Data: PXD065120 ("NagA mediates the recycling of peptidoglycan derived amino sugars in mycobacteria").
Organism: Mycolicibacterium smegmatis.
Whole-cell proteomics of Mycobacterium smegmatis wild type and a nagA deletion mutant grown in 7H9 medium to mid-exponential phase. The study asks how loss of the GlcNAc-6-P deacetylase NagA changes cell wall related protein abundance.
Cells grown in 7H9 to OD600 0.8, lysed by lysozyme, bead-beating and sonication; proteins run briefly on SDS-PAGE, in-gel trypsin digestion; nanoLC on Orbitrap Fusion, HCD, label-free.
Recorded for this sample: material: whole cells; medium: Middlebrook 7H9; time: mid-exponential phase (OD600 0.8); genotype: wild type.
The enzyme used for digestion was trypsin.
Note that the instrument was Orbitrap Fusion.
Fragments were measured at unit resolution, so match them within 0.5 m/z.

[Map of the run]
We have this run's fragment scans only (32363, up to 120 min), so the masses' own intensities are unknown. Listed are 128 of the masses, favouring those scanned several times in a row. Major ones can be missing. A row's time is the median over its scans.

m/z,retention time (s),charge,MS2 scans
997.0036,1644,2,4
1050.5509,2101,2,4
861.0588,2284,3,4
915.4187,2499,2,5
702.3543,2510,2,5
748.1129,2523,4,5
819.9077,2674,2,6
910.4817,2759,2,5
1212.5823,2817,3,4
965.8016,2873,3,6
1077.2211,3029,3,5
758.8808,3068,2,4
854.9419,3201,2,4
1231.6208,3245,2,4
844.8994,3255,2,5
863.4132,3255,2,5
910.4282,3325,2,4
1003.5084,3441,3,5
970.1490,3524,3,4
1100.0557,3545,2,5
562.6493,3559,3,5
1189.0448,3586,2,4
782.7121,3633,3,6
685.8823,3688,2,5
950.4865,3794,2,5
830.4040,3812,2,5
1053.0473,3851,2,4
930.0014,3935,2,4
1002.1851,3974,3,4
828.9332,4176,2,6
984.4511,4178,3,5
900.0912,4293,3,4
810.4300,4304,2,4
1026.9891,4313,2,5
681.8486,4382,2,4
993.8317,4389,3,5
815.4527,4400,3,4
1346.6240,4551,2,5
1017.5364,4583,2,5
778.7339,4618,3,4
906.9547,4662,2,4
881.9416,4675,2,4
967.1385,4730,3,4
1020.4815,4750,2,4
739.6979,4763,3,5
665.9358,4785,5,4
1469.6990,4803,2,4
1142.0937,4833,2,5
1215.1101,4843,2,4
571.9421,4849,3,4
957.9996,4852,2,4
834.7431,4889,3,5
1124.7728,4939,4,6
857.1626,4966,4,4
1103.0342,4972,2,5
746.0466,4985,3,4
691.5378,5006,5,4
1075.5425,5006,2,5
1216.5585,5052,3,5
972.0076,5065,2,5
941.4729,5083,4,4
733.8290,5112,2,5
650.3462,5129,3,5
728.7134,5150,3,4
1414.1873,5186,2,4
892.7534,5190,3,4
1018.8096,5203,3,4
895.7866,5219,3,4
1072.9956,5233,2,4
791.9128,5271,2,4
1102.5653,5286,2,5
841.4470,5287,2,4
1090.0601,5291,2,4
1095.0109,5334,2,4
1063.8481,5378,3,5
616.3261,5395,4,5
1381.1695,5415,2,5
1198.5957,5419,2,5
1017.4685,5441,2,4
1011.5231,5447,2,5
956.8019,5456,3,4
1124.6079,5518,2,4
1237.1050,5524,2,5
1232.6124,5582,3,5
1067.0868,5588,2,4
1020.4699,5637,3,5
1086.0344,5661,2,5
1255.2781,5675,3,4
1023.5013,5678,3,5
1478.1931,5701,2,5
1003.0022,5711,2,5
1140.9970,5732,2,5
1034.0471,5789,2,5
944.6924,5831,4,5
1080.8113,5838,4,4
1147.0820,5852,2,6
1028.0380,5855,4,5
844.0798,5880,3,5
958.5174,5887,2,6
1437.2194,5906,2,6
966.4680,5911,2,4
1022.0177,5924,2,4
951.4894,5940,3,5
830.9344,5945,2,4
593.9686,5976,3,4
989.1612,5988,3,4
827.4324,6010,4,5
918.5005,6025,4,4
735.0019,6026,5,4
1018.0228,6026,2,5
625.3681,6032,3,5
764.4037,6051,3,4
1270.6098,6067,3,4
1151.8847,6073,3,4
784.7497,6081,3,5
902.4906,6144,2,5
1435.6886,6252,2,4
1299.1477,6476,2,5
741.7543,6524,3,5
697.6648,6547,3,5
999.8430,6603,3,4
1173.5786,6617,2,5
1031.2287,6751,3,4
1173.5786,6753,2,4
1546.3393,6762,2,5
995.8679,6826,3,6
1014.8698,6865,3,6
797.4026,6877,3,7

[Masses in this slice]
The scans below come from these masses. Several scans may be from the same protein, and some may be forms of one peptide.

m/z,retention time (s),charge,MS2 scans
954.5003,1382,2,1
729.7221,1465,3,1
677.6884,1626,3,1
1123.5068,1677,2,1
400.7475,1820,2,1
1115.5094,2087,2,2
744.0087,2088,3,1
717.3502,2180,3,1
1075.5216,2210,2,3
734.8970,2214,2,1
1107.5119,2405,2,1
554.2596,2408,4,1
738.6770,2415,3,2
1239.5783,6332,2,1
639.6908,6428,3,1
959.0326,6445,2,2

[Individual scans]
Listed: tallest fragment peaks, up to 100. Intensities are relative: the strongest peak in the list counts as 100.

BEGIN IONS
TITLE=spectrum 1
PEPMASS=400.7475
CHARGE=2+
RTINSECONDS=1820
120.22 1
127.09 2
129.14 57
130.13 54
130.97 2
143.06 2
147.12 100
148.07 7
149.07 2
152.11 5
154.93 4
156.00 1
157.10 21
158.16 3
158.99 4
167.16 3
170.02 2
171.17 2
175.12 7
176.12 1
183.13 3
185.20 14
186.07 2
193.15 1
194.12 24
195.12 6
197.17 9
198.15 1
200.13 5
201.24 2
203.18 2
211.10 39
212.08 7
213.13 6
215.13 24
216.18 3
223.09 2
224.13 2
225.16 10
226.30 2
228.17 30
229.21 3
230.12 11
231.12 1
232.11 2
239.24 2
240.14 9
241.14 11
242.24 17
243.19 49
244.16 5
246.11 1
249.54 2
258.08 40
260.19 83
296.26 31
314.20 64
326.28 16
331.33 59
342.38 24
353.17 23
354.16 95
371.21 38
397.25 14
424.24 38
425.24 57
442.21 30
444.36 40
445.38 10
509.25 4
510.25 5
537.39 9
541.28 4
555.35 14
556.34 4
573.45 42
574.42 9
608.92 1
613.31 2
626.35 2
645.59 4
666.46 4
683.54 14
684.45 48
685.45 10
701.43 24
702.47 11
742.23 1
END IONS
Fragment assignments: {"147.12": "y_1 +K", "260.19": "y_2 +I", "331.33": "y_3 +A", "444.36": "y_4 +L", "573.45": "y_5 +E", "701.43": "y_6 +Q", "228.17": "b_2 +VQ", "541.28": "b_5 +ELA", "129.14": "y_1-H2O", "242.24": "y_2-H2O", "555.35": "y_5-H2O", "342.38": "y_6-H2O^2", "211.10": "b_2-NH3", "200.13": "a_2", "445.38": "y_4 M+1", "574.42": "y_5 M+1", "702.47": "y_6 M+1"}
Match: VQELAIK
How sure: 0.99
Other possibilities: -
Protein: Propionyl-CoA carboxylase beta chain (MSMEG_1813, A0QTE7)

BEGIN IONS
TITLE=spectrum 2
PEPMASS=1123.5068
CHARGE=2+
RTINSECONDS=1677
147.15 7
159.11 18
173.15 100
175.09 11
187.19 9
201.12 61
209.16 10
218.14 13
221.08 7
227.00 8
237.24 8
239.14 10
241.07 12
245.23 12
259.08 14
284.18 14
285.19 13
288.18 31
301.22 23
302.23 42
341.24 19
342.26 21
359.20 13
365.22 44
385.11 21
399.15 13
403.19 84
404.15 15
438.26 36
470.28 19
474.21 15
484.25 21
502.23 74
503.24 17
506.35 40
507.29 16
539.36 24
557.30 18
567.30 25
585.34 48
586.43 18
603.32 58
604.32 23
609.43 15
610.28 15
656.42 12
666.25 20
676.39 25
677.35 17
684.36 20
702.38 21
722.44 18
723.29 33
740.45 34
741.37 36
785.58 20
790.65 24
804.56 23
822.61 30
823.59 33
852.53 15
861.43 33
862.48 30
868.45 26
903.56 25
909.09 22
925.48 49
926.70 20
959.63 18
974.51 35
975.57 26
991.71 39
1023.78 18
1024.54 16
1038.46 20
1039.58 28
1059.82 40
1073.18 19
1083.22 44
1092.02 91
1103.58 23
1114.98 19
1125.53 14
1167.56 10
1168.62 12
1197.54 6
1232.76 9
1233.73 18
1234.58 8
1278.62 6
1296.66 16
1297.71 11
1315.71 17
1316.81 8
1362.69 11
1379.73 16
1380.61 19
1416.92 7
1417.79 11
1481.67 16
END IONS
Fragment assignments: {"147.15": "y_1 +K", "218.14": "y_2 +A", "365.22": "y_3 +M(ox)", "502.23": "y_4 +H", "740.45": "y_6 +HT", "868.45": "y_8 +GA", "925.48": "y_9 +G", "1038.46": "y_10 +L", "1167.56": "y_11 +E", "1296.66": "y_12 +E", "1023.78": "y_19^2", "1073.18": "y_20^2 +V", "201.12": "b_2 +TV", "302.23": "b_3 +T", "359.20": "b_4 +G", "702.38": "b_7 +EDV", "484.25": "y_4-H2O", "1278.62": "y_12-H2O", "284.18": "b_3-H2O", "341.24": "b_4-H2O", "470.28": "b_5-H2O", "684.36": "b_7-H2O", "173.15": "a_2", "585.34": "b_6-H2O or y_5-H2O", "603.32": "y_5 or b_6", "722.44": "y_13^2 or y_6-H2O", "822.61": "y_15^2 or b_16^2", "503.24": "y_4 M+1", "1297.71": "y_12 M+1"}
Match: TVTGEDVTM(ox)EELGGAHTHM(ox)AK
How sure: 0.99
Other possibilities: -
Protein: Propionyl-CoA carboxylase beta chain (MSMEG_1813, A0QTE7)

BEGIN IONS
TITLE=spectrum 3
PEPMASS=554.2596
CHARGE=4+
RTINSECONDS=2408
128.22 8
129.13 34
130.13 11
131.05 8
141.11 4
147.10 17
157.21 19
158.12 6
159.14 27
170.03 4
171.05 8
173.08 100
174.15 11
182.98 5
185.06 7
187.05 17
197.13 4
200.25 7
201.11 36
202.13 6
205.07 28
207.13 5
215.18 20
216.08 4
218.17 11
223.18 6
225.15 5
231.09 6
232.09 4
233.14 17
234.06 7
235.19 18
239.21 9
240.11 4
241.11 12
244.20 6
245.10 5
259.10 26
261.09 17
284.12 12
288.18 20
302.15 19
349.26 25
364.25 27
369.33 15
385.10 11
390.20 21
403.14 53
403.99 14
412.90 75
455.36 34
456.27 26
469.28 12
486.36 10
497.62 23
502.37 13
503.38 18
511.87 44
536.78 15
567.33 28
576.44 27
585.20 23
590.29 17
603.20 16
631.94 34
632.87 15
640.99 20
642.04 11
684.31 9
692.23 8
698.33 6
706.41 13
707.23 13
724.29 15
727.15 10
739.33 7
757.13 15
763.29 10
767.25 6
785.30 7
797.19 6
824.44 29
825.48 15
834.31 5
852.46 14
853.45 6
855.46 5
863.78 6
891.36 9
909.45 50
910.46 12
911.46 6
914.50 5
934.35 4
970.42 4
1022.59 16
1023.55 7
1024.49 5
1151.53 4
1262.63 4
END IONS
Relative to scan 2, the neutral mass is about 31.99 Da lighter. The peaks in common include scan 2's b_2, b_3, y_1 and y_2.
Fragment assignments: {"147.10": "y_1 +K", "218.17": "y_2 +A", "349.26": "y_3 +M", "486.36": "y_4 +H", "724.29": "y_6 +HT", "852.46": "y_8 +GA", "909.45": "y_9 +G", "455.36": "y_9^2", "1022.59": "y_10 +L", "511.87": "y_10^2", "1151.53": "y_11 +E", "640.99": "y_12^2 +E", "757.13": "y_14^2 +TM", "201.11": "b_2 +TV", "302.15": "b_3 +T", "603.20": "b_6 +GED", "934.35": "b_9 +VTM", "129.13": "y_1-H2O", "469.28": "y_4-NH3", "707.23": "y_6-NH3", "834.31": "y_8-H2O", "891.36": "y_9-H2O", "1262.63": "y_12-H2O", "631.94": "y_12-H2O^2", "284.12": "b_3-H2O", "585.20": "b_6-H2O", "785.30": "b_8-H2O", "173.08": "a_2", "576.44": "y_11^2 or y_16^3", "706.41": "y_13^2 or y_6-H2O", "853.45": "y_8 M+1", "910.46": "y_9 M+1", "1023.55": "y_10 M+1"}
Match: TVTGEDVTMEELGGAHTHMAK
How sure: 0.99
Other possibilities: -
Protein: Propionyl-CoA carboxylase beta chain (MSMEG_1813, A0QTE7)

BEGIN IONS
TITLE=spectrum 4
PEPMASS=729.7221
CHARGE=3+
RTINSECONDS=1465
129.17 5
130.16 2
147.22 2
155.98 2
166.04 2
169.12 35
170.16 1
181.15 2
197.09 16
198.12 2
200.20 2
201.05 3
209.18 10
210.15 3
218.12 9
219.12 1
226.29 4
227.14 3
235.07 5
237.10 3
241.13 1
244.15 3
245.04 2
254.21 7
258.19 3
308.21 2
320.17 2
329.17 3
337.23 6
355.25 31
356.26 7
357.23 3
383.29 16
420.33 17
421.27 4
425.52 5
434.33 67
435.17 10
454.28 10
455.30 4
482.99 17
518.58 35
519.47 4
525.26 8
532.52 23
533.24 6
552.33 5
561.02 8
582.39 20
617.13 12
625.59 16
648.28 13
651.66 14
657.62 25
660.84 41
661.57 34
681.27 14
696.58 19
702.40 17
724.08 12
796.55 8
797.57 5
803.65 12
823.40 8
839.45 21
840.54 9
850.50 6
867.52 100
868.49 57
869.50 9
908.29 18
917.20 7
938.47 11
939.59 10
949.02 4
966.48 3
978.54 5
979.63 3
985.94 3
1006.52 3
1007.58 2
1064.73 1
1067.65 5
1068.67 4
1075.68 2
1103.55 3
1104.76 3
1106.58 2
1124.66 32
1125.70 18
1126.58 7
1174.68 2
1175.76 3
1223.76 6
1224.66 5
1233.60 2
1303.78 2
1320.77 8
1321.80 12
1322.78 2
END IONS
Fragment assignments: {"147.22": "y_1 +K", "218.12": "y_2 +A", "355.25": "y_3 +H", "454.28": "y_4 +V", "582.39": "y_5 +K", "796.55": "y_7 +VD", "938.47": "y_9 +AA", "1067.65": "y_10 +E", "1124.66": "y_11 +G", "1223.76": "y_12 +V", "258.19": "b_2 +RT", "482.99": "b_8^2", "532.52": "b_9^2 +V", "561.02": "b_10^2 +G", "625.59": "b_11^2 +E", "696.58": "b_13^2 +AA", "803.65": "b_15^2 +VD", "917.20": "b_17^2 +KV", "657.62": "b_18^3 +H", "681.27": "b_19^3 +A", "200.20": "y_2-H2O", "337.23": "y_3-H2O", "1103.55": "b_10-NH3", "702.40": "a_6", "839.45": "a_7", "434.33": "b_7^2 or y_8^2", "660.84": "b_12^2 or y_13^2", "1320.77": "y_13 or b_12", "724.08": "parent-H2O^3", "356.26": "y_3 M+1", "797.57": "y_7 M+1", "1068.67": "y_10 M+1", "1125.70": "y_11 M+1", "1224.66": "y_12 M+1"}
Match: RTEETLHPVGEAAVDKVHAK
How sure: 0.99
Other possibilities: -
Protein: Propionyl-CoA carboxylase beta chain (MSMEG_1813, A0QTE7)

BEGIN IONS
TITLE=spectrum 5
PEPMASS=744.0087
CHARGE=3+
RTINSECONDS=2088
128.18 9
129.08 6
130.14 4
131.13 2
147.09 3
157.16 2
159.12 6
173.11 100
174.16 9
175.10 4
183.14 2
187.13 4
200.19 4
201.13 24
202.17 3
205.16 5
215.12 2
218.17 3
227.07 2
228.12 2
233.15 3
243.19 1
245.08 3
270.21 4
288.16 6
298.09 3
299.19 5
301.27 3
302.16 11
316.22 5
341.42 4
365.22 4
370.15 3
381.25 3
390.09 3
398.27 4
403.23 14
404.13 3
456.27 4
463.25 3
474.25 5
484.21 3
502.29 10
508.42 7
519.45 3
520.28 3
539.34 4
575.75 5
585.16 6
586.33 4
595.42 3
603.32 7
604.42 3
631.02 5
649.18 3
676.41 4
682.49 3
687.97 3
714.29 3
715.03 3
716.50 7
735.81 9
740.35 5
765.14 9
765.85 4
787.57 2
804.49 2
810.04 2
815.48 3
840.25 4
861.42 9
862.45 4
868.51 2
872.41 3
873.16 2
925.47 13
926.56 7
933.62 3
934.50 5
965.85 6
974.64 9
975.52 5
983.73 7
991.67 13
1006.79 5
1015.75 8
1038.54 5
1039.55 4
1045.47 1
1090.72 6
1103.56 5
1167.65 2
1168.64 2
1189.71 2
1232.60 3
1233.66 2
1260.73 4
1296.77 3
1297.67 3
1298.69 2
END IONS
Relative to scan 2, the neutral mass is about 15.99 Da lighter. The peaks in common include that scan's y_2, y_3, y_4, y_6, y_8, y_9, y_10 and y_11. Moved by the same mass, divided by the ion's charge: scan 2's y_19^2 to 1015.75.
Fragment assignments: {"147.09": "y_1 +K", "218.17": "y_2 +A", "365.22": "y_3 +M(ox)", "502.29": "y_4 +H", "740.35": "y_6 +HT", "868.51": "y_8 +GA", "925.47": "y_9 +G", "1038.54": "y_10 +L", "1167.65": "y_11 +E", "765.14": "y_14^2 +TME", "1015.75": "y_19^2", "201.13": "b_2 +TV", "302.16": "b_3 +T", "934.50": "b_9", "200.19": "y_2-H2O", "1045.47": "b_10-H2O", "173.11": "a_2", "926.56": "y_9 M+1"}
Match: TVTGEDVTMEELGGAHTHM(ox)AK
How sure: 0.98
Other possibilities: -
Protein: Propionyl-CoA carboxylase beta chain (MSMEG_1813, A0QTE7)

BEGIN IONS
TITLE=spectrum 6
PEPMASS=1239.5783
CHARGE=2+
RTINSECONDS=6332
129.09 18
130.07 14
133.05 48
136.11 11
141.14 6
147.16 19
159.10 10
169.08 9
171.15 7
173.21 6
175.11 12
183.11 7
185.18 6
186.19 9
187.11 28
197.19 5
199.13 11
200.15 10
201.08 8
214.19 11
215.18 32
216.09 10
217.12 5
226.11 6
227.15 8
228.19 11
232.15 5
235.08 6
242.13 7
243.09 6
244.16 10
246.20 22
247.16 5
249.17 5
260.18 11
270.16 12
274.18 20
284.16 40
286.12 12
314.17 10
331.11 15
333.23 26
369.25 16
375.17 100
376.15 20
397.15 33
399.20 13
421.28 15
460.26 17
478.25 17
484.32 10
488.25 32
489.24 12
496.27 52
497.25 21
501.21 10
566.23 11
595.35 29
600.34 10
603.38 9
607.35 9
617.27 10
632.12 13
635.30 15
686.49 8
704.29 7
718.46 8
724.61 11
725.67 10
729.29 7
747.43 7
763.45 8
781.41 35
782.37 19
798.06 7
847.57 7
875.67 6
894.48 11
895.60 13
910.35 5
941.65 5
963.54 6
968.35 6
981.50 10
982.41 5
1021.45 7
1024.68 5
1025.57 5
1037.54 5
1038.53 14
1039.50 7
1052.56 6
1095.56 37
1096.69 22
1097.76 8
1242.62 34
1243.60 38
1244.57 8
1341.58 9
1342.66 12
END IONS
Fragment assignments: {"147.16": "y_1 +K", "333.23": "y_3 +GE", "496.27": "y_4 +Y", "595.35": "y_5 +V", "781.41": "y_7 +GE", "894.48": "y_8 +L", "981.50": "y_9 +S", "1038.53": "y_10 +G", "1095.56": "y_11 +G", "1242.62": "y_12 +F", "1341.58": "y_13 +V", "1052.56": "y_20^2", "215.18": "b_2 +DV", "375.17": "b_3 +C(cam)", "488.25": "b_4 +I", "635.30": "b_5 +F", "129.09": "y_1-H2O", "478.25": "y_4-H2O", "963.54": "y_9-H2O", "1021.45": "y_10-NH3", "197.19": "b_2-H2O", "617.27": "b_5-H2O", "704.29": "b_6-H2O", "187.11": "a_2", "460.26": "a_4", "607.35": "a_5", "136.11": "imm(Y)", "376.15": "b_3 M+1", "489.24": "b_4 M+1", "497.25": "y_4 M+1", "782.37": "y_7 M+1", "982.41": "y_9 M+1", "1039.50": "y_10 M+1", "1096.69": "y_11 M+1"}
Match: DVC(cam)IFSQDATVFGGSLGEVYGEK
How sure: 0.99
Other possibilities: -
Protein: Propionyl-CoA carboxylase beta chain (MSMEG_1813, A0QTE7)

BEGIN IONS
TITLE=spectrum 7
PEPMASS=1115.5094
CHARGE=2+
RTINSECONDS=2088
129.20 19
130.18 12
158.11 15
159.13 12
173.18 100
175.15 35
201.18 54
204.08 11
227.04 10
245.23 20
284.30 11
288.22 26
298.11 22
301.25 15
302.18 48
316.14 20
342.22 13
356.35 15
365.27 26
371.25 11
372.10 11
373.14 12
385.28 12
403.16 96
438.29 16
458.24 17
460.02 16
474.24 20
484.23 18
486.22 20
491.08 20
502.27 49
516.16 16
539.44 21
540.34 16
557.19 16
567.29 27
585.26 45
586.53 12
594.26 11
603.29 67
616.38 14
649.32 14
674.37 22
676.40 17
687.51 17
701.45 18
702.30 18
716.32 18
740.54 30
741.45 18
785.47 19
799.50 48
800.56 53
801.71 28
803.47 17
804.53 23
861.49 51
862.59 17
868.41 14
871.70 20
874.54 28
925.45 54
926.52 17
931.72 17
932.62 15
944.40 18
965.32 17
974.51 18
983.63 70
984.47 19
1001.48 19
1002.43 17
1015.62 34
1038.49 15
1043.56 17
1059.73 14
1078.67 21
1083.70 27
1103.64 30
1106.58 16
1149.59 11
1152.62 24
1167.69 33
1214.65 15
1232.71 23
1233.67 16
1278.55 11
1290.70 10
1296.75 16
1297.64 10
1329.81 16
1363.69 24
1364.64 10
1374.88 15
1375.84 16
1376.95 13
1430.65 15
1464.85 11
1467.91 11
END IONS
The same neutral mass as scan 5, in a different charge state and at about the same time. Recurring here: that scan's b_3, y_3, y_4, y_8, y_9, y_10, y_11 and y_19^2.
Fragment assignments: {"365.27": "y_3 +M(ox)AK", "502.27": "y_4 +H", "868.41": "y_8", "925.45": "y_9 +G", "1038.49": "y_10 +L", "1167.69": "y_11 +E", "1296.75": "y_12 +E", "1015.62": "y_19^2", "201.18": "b_2 +TV", "302.18": "b_3 +T", "702.30": "b_7", "803.47": "b_8 +T", "484.23": "y_4-H2O", "1149.59": "y_11-H2O", "585.26": "b_6-H2O", "785.47": "b_8-H2O", "173.18": "a_2", "674.37": "a_7", "603.29": "y_5 or b_6", "1106.58": "parent-H2O^2", "926.52": "y_9 M+1", "1297.64": "y_12 M+1"}
Match: TVTGEDVTMEELGGAHTHM(ox)AK
How sure: 0.99
Other possibilities: -
Protein: Propionyl-CoA carboxylase beta chain (MSMEG_1813, A0QTE7)

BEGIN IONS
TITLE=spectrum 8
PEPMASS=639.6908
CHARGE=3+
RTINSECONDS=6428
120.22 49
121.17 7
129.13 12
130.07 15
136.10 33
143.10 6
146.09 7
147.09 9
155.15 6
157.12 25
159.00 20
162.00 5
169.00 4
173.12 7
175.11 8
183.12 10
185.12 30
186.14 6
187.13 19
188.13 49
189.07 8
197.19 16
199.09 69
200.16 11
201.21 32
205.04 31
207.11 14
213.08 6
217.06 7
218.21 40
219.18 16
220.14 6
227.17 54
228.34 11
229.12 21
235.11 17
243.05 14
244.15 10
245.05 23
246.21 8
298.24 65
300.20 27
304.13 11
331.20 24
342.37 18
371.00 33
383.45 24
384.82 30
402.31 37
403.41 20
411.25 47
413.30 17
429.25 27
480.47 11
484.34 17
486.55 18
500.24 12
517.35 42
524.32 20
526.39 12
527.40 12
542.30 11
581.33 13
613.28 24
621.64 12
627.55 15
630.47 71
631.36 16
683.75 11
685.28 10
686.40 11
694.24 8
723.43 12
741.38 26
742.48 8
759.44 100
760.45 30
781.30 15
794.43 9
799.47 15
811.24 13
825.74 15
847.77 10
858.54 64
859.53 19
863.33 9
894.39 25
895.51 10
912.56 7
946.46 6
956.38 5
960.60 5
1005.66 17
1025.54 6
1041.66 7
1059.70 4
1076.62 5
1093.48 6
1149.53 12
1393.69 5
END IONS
Fragment assignments: {"147.09": "y_1 +K", "218.21": "y_2 +A", "331.20": "y_3 +L", "402.31": "y_4 +A", "517.35": "y_5 +D", "630.47": "y_6 +L", "759.44": "y_7 +E", "858.54": "y_8 +V", "1005.66": "y_9 +F", "1149.53": "y_11 +GS", "1393.69": "y_13 +DE", "227.17": "b_2 +IL", "298.24": "b_3 +A", "411.25": "b_4 +L", "524.32": "b_5 +L", "912.56": "b_9", "1059.70": "b_10 +F", "129.13": "y_1-H2O", "1041.66": "b_10-H2O", "199.09": "a_2", "120.22": "imm(F)", "631.36": "y_6 M+1", "760.45": "y_7 M+1", "859.53": "y_8 M+1"}
Match: ILALLDEGSFVELDALAK
How sure: 0.99
Other possibilities: -
Protein: Propionyl-CoA carboxylase beta chain (MSMEG_1813, A0QTE7)

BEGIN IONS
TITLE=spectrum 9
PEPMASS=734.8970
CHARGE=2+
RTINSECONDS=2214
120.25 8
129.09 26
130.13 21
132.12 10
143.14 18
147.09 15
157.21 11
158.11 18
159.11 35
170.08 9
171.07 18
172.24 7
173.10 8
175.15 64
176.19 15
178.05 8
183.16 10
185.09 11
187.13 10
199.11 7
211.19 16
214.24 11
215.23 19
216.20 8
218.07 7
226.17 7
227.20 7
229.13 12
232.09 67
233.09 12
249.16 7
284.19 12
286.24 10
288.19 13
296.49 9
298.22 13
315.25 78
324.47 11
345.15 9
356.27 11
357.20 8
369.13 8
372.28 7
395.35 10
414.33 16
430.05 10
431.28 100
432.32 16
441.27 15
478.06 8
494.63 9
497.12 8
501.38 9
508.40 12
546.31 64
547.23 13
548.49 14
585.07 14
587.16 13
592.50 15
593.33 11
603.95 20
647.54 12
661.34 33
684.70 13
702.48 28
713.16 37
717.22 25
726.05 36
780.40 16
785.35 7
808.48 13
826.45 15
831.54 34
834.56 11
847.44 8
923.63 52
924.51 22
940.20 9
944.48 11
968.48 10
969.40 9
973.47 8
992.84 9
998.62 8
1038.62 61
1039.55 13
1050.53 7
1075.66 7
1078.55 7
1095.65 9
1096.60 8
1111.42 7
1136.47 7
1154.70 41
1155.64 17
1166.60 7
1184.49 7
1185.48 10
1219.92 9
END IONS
Fragment assignments: {"175.15": "y_1 +R", "431.28": "y_5", "546.31": "y_6 +D", "661.34": "y_7 +N(deam)", "831.54": "y_9 +GI", "944.48": "y_10 +I", "1154.70": "y_12 +PL", "159.11": "b_2 +TG", "315.25": "b_3 +R", "808.48": "b_8", "923.63": "b_9 +N(deam)", "1038.62": "b_10 +D", "1095.65": "b_11 +G", "1166.60": "b_12 +A", "157.21": "y_1-H2O", "158.11": "y_1-NH3", "229.13": "y_2-NH3", "286.24": "y_3-NH3", "356.27": "y_4-H2O", "298.22": "b_3-NH3", "395.35": "b_4-NH3", "508.40": "b_5-NH3", "1078.55": "b_11-NH3", "726.05": "parent-H2O^2", "432.32": "y_5 M+1", "547.23": "y_6 M+1", "924.51": "b_9 M+1", "1039.55": "b_10 M+1", "1096.60": "b_11 M+1", "1155.64": "y_12 M+1"}
Match: TGRPLIGIN(deam)DGAGAR
How sure: 0.99
Other possibilities: -
Protein: Propionyl-CoA carboxylase beta chain (MSMEG_1813, A0QTE7)

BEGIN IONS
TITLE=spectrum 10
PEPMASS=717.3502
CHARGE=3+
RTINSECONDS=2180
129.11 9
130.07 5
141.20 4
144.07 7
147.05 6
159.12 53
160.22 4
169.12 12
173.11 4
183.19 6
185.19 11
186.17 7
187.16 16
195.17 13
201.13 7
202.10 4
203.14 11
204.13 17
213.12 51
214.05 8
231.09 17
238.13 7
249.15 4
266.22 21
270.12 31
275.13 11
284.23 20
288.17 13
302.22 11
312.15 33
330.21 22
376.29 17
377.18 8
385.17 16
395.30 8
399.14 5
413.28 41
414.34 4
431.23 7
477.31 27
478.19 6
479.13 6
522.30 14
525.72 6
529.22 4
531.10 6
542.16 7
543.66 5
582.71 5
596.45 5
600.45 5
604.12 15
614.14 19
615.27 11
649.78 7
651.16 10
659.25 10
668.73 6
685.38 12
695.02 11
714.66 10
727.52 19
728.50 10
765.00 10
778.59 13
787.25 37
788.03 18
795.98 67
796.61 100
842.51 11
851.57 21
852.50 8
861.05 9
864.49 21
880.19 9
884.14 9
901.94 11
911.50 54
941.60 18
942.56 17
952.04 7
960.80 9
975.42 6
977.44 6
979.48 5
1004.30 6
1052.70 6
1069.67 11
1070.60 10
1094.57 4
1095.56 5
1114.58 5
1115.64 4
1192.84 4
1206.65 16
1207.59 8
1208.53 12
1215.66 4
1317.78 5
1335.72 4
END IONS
Fragment assignments: {"147.05": "y_1 +K", "204.13": "y_2 +G", "275.13": "y_3 +A", "376.29": "y_4 +T", "477.31": "y_5 +T", "727.52": "y_7 +IH", "842.51": "y_8 +D", "941.60": "y_9 +V", "1069.67": "y_10 +Q", "1206.65": "y_11 +H", "604.12": "y_11^2", "1335.72": "y_12 +E", "795.98": "y_15^2 +PSA", "960.80": "y_18^2 +VTE", "144.07": "b_1 +(ac)-T", "231.09": "b_2 +S", "330.21": "b_3 +V", "431.23": "b_4 +T", "129.11": "y_1-H2O", "187.16": "y_2-NH3", "695.02": "y_13-H2O^2", "851.57": "y_16-H2O^2", "901.94": "y_17-H2O^2", "213.12": "b_2-H2O", "312.15": "b_3-H2O", "413.28": "b_4-H2O", "203.14": "a_2", "302.22": "a_3", "414.34": "b_4-H2O M+1", "478.19": "y_5 M+1", "728.50": "y_7 M+1", "1207.59": "y_11 M+1"}
Match: (ac)-TSVTEPSAEHQVDIHTTAGK
How sure: 0.99
Other possibilities: -
Protein: Propionyl-CoA carboxylase beta chain (MSMEG_1813, A0QTE7)

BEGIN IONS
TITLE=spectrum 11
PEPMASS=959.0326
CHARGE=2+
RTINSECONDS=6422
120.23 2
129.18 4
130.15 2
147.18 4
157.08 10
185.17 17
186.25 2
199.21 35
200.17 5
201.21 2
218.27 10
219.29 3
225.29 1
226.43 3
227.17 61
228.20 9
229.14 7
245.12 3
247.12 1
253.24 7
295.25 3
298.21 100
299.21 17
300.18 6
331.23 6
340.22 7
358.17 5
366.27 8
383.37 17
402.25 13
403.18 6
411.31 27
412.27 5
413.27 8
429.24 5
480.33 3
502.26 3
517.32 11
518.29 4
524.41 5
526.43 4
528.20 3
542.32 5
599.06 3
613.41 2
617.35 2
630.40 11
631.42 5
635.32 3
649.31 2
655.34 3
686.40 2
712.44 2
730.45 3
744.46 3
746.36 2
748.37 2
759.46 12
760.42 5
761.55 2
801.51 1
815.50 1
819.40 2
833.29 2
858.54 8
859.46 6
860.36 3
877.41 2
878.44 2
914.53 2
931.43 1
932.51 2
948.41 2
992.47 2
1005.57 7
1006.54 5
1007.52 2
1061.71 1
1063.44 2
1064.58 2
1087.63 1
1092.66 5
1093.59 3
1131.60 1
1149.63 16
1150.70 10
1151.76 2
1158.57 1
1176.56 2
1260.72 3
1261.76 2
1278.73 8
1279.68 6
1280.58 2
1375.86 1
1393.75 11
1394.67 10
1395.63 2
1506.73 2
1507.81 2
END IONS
Same neutral mass as scan 8, in a different charge state and at about the same time. Shared peaks include that scan's y_4, y_5, y_6, y_7, y_8, y_9, y_11 and y_13.
Fragment assignments: {"147.18": "y_1 +K", "218.27": "y_2 +A", "331.23": "y_3 +L", "402.25": "y_4 +A", "517.32": "y_5 +D", "630.40": "y_6 +L", "759.46": "y_7 +E", "858.54": "y_8 +V", "1005.57": "y_9 +F", "1092.66": "y_10 +S", "1149.63": "y_11 +G", "1278.73": "y_12 +E", "1393.75": "y_13 +D", "227.17": "b_2 +IL", "298.21": "b_3 +A", "411.31": "b_4 +L", "524.41": "b_5 +L", "129.18": "y_1-H2O", "613.41": "y_6-NH3", "1131.60": "y_11-H2O", "1260.72": "y_12-H2O", "199.21": "a_2", "383.37": "a_4", "412.27": "b_4 M+1", "518.29": "y_5 M+1", "631.42": "y_6 M+1", "760.42": "y_7 M+1", "859.46": "y_8 M+1", "1006.54": "y_9 M+1", "1093.59": "y_10 M+1", "1150.70": "y_11 M+1", "1261.76": "y_12-H2O M+1", "1279.68": "y_12 M+1", "1394.67": "y_13 M+1"}
Match: ILALLDEGSFVELDALAK
How sure: 0.99
Other possibilities: -
Protein: Propionyl-CoA carboxylase beta chain (MSMEG_1813, A0QTE7)

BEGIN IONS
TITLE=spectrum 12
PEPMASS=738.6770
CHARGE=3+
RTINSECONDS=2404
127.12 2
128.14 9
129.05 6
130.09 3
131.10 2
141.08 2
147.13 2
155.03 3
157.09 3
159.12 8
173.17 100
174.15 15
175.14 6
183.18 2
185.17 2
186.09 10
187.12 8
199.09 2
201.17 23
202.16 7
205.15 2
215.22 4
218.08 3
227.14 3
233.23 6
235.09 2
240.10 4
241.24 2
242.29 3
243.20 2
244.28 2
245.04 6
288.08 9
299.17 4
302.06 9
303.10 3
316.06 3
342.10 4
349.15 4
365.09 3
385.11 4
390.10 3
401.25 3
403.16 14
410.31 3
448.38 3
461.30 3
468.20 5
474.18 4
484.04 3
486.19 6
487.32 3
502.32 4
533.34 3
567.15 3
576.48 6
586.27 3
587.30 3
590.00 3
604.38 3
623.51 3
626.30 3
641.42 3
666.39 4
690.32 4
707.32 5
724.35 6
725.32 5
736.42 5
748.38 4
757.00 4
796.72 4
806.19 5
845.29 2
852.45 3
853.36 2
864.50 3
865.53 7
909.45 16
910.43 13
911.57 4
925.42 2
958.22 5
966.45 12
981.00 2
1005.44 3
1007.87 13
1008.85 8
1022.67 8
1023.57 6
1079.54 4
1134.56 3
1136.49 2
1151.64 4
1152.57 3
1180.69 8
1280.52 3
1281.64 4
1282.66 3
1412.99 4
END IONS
Same neutral mass as scan 3, in a different charge state and at about the same time. Recurring here: that scan's y_3, y_4, y_6, y_8, y_9, y_10, y_11 and y_14^2.
Fragment assignments: {"147.13": "y_1 +K", "218.08": "y_2 +A", "349.15": "y_3 +M", "486.19": "y_4 +H", "587.30": "y_5 +T", "724.35": "y_6 +H", "852.45": "y_8 +GA", "909.45": "y_9 +G", "1022.67": "y_10 +L", "1151.64": "y_11 +E", "1280.52": "y_12 +E", "757.00": "y_14^2 +TM", "1007.87": "y_19^2", "201.17": "b_2 +TV", "302.06": "b_3 +T", "173.17": "a_2", "1023.57": "y_10 M+1", "1152.57": "y_11 M+1"}
Match: TVTGEDVTMEELGGAHTHMAK
How sure: 0.99
Other possibilities: -
Protein: Propionyl-CoA carboxylase beta chain (MSMEG_1813, A0QTE7)

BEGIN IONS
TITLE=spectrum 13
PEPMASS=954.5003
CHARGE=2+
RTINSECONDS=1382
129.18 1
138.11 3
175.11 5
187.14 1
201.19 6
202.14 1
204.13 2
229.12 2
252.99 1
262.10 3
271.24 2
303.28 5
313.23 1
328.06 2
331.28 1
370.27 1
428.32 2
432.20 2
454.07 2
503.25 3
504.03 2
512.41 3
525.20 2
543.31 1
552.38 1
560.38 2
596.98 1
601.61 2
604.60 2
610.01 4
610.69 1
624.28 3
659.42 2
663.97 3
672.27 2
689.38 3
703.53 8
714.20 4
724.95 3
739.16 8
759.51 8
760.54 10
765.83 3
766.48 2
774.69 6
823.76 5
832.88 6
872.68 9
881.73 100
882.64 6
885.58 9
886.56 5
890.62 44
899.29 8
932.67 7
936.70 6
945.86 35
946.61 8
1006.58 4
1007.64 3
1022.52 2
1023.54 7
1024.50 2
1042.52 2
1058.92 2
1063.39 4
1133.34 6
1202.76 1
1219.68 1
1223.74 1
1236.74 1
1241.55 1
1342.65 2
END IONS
Fragment assignments: {"262.10": "y_2 +DK", "503.25": "y_5 +AAV", "689.38": "y_7 +GE", "885.58": "y_9 +PV", "1023.54": "b_8", "881.73": "b_16^2", "1006.58": "b_8-NH3", "872.68": "b_16-H2O^2", "739.16": "b_13^2 or y_14-H2O^2", "945.86": "parent-H2O^2", "1007.64": "b_8-NH3 M+1", "1024.50": "b_8 M+1"}
Match: RRTEETLHPVGEAAVDK
How sure: 0.99
Other possibilities: -
Protein: Propionyl-CoA carboxylase beta chain (MSMEG_1813, A0QTE7)

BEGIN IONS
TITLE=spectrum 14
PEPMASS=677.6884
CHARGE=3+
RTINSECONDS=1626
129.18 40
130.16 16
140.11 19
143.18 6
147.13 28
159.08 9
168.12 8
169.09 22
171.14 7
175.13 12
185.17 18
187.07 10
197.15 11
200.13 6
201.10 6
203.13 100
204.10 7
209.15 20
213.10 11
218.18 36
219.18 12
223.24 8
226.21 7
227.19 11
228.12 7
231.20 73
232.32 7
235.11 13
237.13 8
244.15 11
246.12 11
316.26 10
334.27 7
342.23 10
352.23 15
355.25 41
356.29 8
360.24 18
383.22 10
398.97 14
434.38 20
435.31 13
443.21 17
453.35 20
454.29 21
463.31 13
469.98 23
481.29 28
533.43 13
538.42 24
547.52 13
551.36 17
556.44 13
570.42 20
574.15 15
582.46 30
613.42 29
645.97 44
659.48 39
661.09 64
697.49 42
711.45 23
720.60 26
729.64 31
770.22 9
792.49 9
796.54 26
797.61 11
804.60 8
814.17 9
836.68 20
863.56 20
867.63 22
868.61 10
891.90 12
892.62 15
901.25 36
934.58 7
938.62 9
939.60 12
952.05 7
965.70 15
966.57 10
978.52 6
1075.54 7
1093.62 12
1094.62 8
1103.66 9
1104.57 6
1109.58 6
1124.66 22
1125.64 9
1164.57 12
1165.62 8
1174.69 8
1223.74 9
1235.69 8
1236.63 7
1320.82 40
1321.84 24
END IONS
Compared with scan 4, this peptide measures about 156.10 Da lighter. Shared peaks include that scan's y_1, y_2, y_3, y_5, y_7, y_9, y_11 and y_12. Shifted by that mass, divided by the ion's charge: scan 4's b_11^2 to 547.52 (b_10^2 here).
Fragment assignments: {"147.13": "y_1 +K", "218.18": "y_2 +A", "355.25": "y_3 +H", "582.46": "y_5 +KV", "697.49": "y_6 +D", "796.54": "y_7 +V", "398.97": "y_7^2", "867.63": "y_8 +A", "434.38": "y_8^2", "938.62": "y_9 +A", "469.98": "y_9^2", "1124.66": "y_11 +GE", "1223.74": "y_12 +V", "1320.82": "y_13 +P", "661.09": "y_13^2", "729.64": "y_14^2 +H", "836.68": "y_16^2 +TL", "901.25": "y_17^2 +E", "965.70": "y_18^2 +E", "231.20": "b_2 +TE", "360.24": "b_3 +E", "711.45": "b_6 +TLH", "1093.62": "b_10", "547.52": "b_10^2", "1164.57": "b_11 +A", "1235.69": "b_12 +A", "129.18": "y_1-H2O", "200.13": "y_2-H2O", "342.23": "b_3-H2O", "443.21": "b_4-H2O", "1075.54": "b_10-H2O", "538.42": "b_10-H2O^2", "203.13": "a_2", "454.29": "y_4 or b_8^2", "797.61": "y_7 M+1", "868.61": "y_8 M+1", "1094.62": "b_10 M+1", "1125.64": "y_11 M+1", "1165.62": "b_11 M+1", "1236.63": "b_12 M+1", "1321.84": "y_13 M+1"}
Match: TEETLHPVGEAAVDKVHAK
How sure: 0.99
Other possibilities: -
Protein: Propionyl-CoA carboxylase beta chain (MSMEG_1813, A0QTE7)

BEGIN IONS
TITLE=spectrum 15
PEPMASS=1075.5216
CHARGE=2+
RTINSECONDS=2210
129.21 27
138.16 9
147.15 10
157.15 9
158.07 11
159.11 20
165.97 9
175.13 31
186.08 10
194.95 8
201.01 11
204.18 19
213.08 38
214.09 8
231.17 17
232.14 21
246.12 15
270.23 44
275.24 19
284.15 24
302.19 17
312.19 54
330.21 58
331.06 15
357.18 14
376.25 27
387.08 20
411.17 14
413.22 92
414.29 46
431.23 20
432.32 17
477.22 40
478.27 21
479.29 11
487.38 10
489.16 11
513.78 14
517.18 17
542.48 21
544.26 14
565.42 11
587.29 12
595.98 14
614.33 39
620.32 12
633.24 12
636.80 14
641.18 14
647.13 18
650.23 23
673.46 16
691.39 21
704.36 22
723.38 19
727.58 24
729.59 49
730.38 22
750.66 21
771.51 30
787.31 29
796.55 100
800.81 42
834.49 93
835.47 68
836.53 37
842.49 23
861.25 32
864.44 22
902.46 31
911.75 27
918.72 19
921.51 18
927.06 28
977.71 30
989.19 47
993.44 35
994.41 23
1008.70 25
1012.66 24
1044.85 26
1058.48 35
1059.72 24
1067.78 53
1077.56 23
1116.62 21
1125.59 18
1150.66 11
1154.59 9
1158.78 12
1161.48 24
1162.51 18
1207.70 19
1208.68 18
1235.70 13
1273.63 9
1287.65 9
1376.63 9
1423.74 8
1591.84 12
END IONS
Same neutral mass as scan 10, in a different charge state. The peaks in common include that scan's b_4, y_1, y_2, y_3, y_4, y_5, y_7 and y_8.
Fragment assignments: {"147.15": "y_1 +K", "204.18": "y_2 +G", "275.24": "y_3 +A", "376.25": "y_4 +T", "477.22": "y_5 +T", "614.33": "y_6 +H", "727.58": "y_7 +I", "842.49": "y_8 +D", "231.17": "b_2 +(ac)-TS", "330.21": "b_3 +V", "431.23": "b_4 +T", "1423.74": "b_13", "186.08": "y_2-H2O", "213.08": "b_2-H2O", "312.19": "b_3-H2O", "413.22": "b_4-H2O", "302.19": "a_3"}
Match: (ac)-TSVTEPSAEHQVDIHTTAGK
How sure: 0.99
Other possibilities: -
Protein: Propionyl-CoA carboxylase beta chain (MSMEG_1813, A0QTE7)

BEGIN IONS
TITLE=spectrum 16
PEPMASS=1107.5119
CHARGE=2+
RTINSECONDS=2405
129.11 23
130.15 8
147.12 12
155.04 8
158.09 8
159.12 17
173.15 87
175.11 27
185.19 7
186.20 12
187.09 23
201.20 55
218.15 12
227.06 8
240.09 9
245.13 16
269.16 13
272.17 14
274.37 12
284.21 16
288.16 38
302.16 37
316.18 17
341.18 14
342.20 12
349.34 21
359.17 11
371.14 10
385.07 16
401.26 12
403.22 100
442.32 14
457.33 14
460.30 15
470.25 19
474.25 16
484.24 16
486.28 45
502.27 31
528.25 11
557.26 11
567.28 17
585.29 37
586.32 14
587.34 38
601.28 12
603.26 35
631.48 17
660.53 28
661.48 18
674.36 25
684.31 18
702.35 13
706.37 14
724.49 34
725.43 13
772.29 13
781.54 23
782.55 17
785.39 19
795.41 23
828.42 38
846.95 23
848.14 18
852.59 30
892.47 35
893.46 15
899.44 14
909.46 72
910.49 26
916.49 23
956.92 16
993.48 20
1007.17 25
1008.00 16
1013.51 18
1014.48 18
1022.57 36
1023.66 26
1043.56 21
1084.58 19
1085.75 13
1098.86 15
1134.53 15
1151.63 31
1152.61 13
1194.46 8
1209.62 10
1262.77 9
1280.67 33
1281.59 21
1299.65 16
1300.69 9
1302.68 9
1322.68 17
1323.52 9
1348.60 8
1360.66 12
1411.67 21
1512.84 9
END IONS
The same neutral mass as scan 3, at another charge and at about the same time. The peaks in common include scan 3's y_2, y_3, y_4, y_6, y_8, y_9, y_10 and y_11.
Fragment assignments: {"147.12": "y_1 +K", "218.15": "y_2 +A", "349.34": "y_3 +M", "486.28": "y_4 +H", "587.34": "y_5 +T", "724.49": "y_6 +H", "795.41": "y_7 +A", "852.59": "y_8 +G", "909.46": "y_9 +G", "1022.57": "y_10 +L", "1151.63": "y_11 +E", "1280.67": "y_12 +E", "1411.67": "y_13 +M", "1512.84": "y_14 +T", "201.20": "b_2 +TV", "302.16": "b_3 +T", "359.17": "b_4 +G", "603.26": "b_6 +ED", "702.35": "b_7 +V", "129.11": "y_1-H2O", "892.47": "y_9-NH3", "284.21": "b_3-H2O", "341.18": "b_4-H2O", "470.25": "b_5-H2O", "585.29": "b_6-H2O", "684.31": "b_7-H2O", "785.39": "b_8-H2O", "916.49": "b_9-H2O", "173.15": "a_2", "460.30": "a_5", "674.36": "a_7", "706.37": "y_6-H2O or y_13^2", "586.32": "b_6-H2O M+1", "725.43": "y_6 M+1", "893.46": "y_9-NH3 M+1", "910.49": "y_9 M+1", "1023.66": "y_10 M+1", "1152.61": "y_11 M+1", "1281.59": "y_12 M+1"}
Match: TVTGEDVTMEELGGAHTHMAK
How sure: 0.99
Other possibilities: -
Protein: Propionyl-CoA carboxylase beta chain (MSMEG_1813, A0QTE7)

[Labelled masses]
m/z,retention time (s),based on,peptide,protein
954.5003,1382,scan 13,RRTEETLHPVGEAAVDK,Propionyl-CoA carboxylase beta chain (A0QTE7)
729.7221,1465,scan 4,RTEETLHPVGEAAVDKVHAK,Propionyl-CoA carboxylase beta chain (A0QTE7)
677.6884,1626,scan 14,TEETLHPVGEAAVDKVHAK,Propionyl-CoA carboxylase beta chain (A0QTE7)
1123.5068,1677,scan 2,TVTGEDVTM(ox)EELGGAHTHM(ox)AK,Propionyl-CoA carboxylase beta chain (A0QTE7)
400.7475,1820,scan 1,VQELAIK,Propionyl-CoA carboxylase beta chain (A0QTE7)
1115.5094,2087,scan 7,TVTGEDVTMEELGGAHTHM(ox)AK,Propionyl-CoA carboxylase beta chain (A0QTE7)
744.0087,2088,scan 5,TVTGEDVTMEELGGAHTHM(ox)AK,Propionyl-CoA carboxylase beta chain (A0QTE7)
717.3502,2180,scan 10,(ac)-TSVTEPSAEHQVDIHTTAGK,Propionyl-CoA carboxylase beta chain (A0QTE7)
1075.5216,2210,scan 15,(ac)-TSVTEPSAEHQVDIHTTAGK,Propionyl-CoA carboxylase beta chain (A0QTE7)
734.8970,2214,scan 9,TGRPLIGIN(deam)DGAGAR,Propionyl-CoA carboxylase beta chain (A0QTE7)
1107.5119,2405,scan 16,TVTGEDVTMEELGGAHTHMAK,Propionyl-CoA carboxylase beta chain (A0QTE7)
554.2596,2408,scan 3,TVTGEDVTMEELGGAHTHMAK,Propionyl-CoA carboxylase beta chain (A0QTE7)
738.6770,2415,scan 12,TVTGEDVTMEELGGAHTHMAK,Propionyl-CoA carboxylase beta chain (A0QTE7)
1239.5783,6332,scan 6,DVC(cam)IFSQDATVFGGSLGEVYGEK,Propionyl-CoA carboxylase beta chain (A0QTE7)
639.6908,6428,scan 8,ILALLDEGSFVELDALAK,Propionyl-CoA carboxylase beta chain (A0QTE7)
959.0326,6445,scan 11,ILALLDEGSFVELDALAK,Propionyl-CoA carboxylase beta chain (A0QTE7)

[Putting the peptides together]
- Scans 1, 2, 3, 4, 5, 6, 7, 8, 9, 10, 11, 12, 13, 14, 15 and 16: 9 peptides of Propionyl-CoA carboxylase beta chain (MSMEG_1813, A0QTE7). These scans cover residues 2-21, 27-47, 56-73, 102-124, 128-149 and 217-237 of its 542 residues.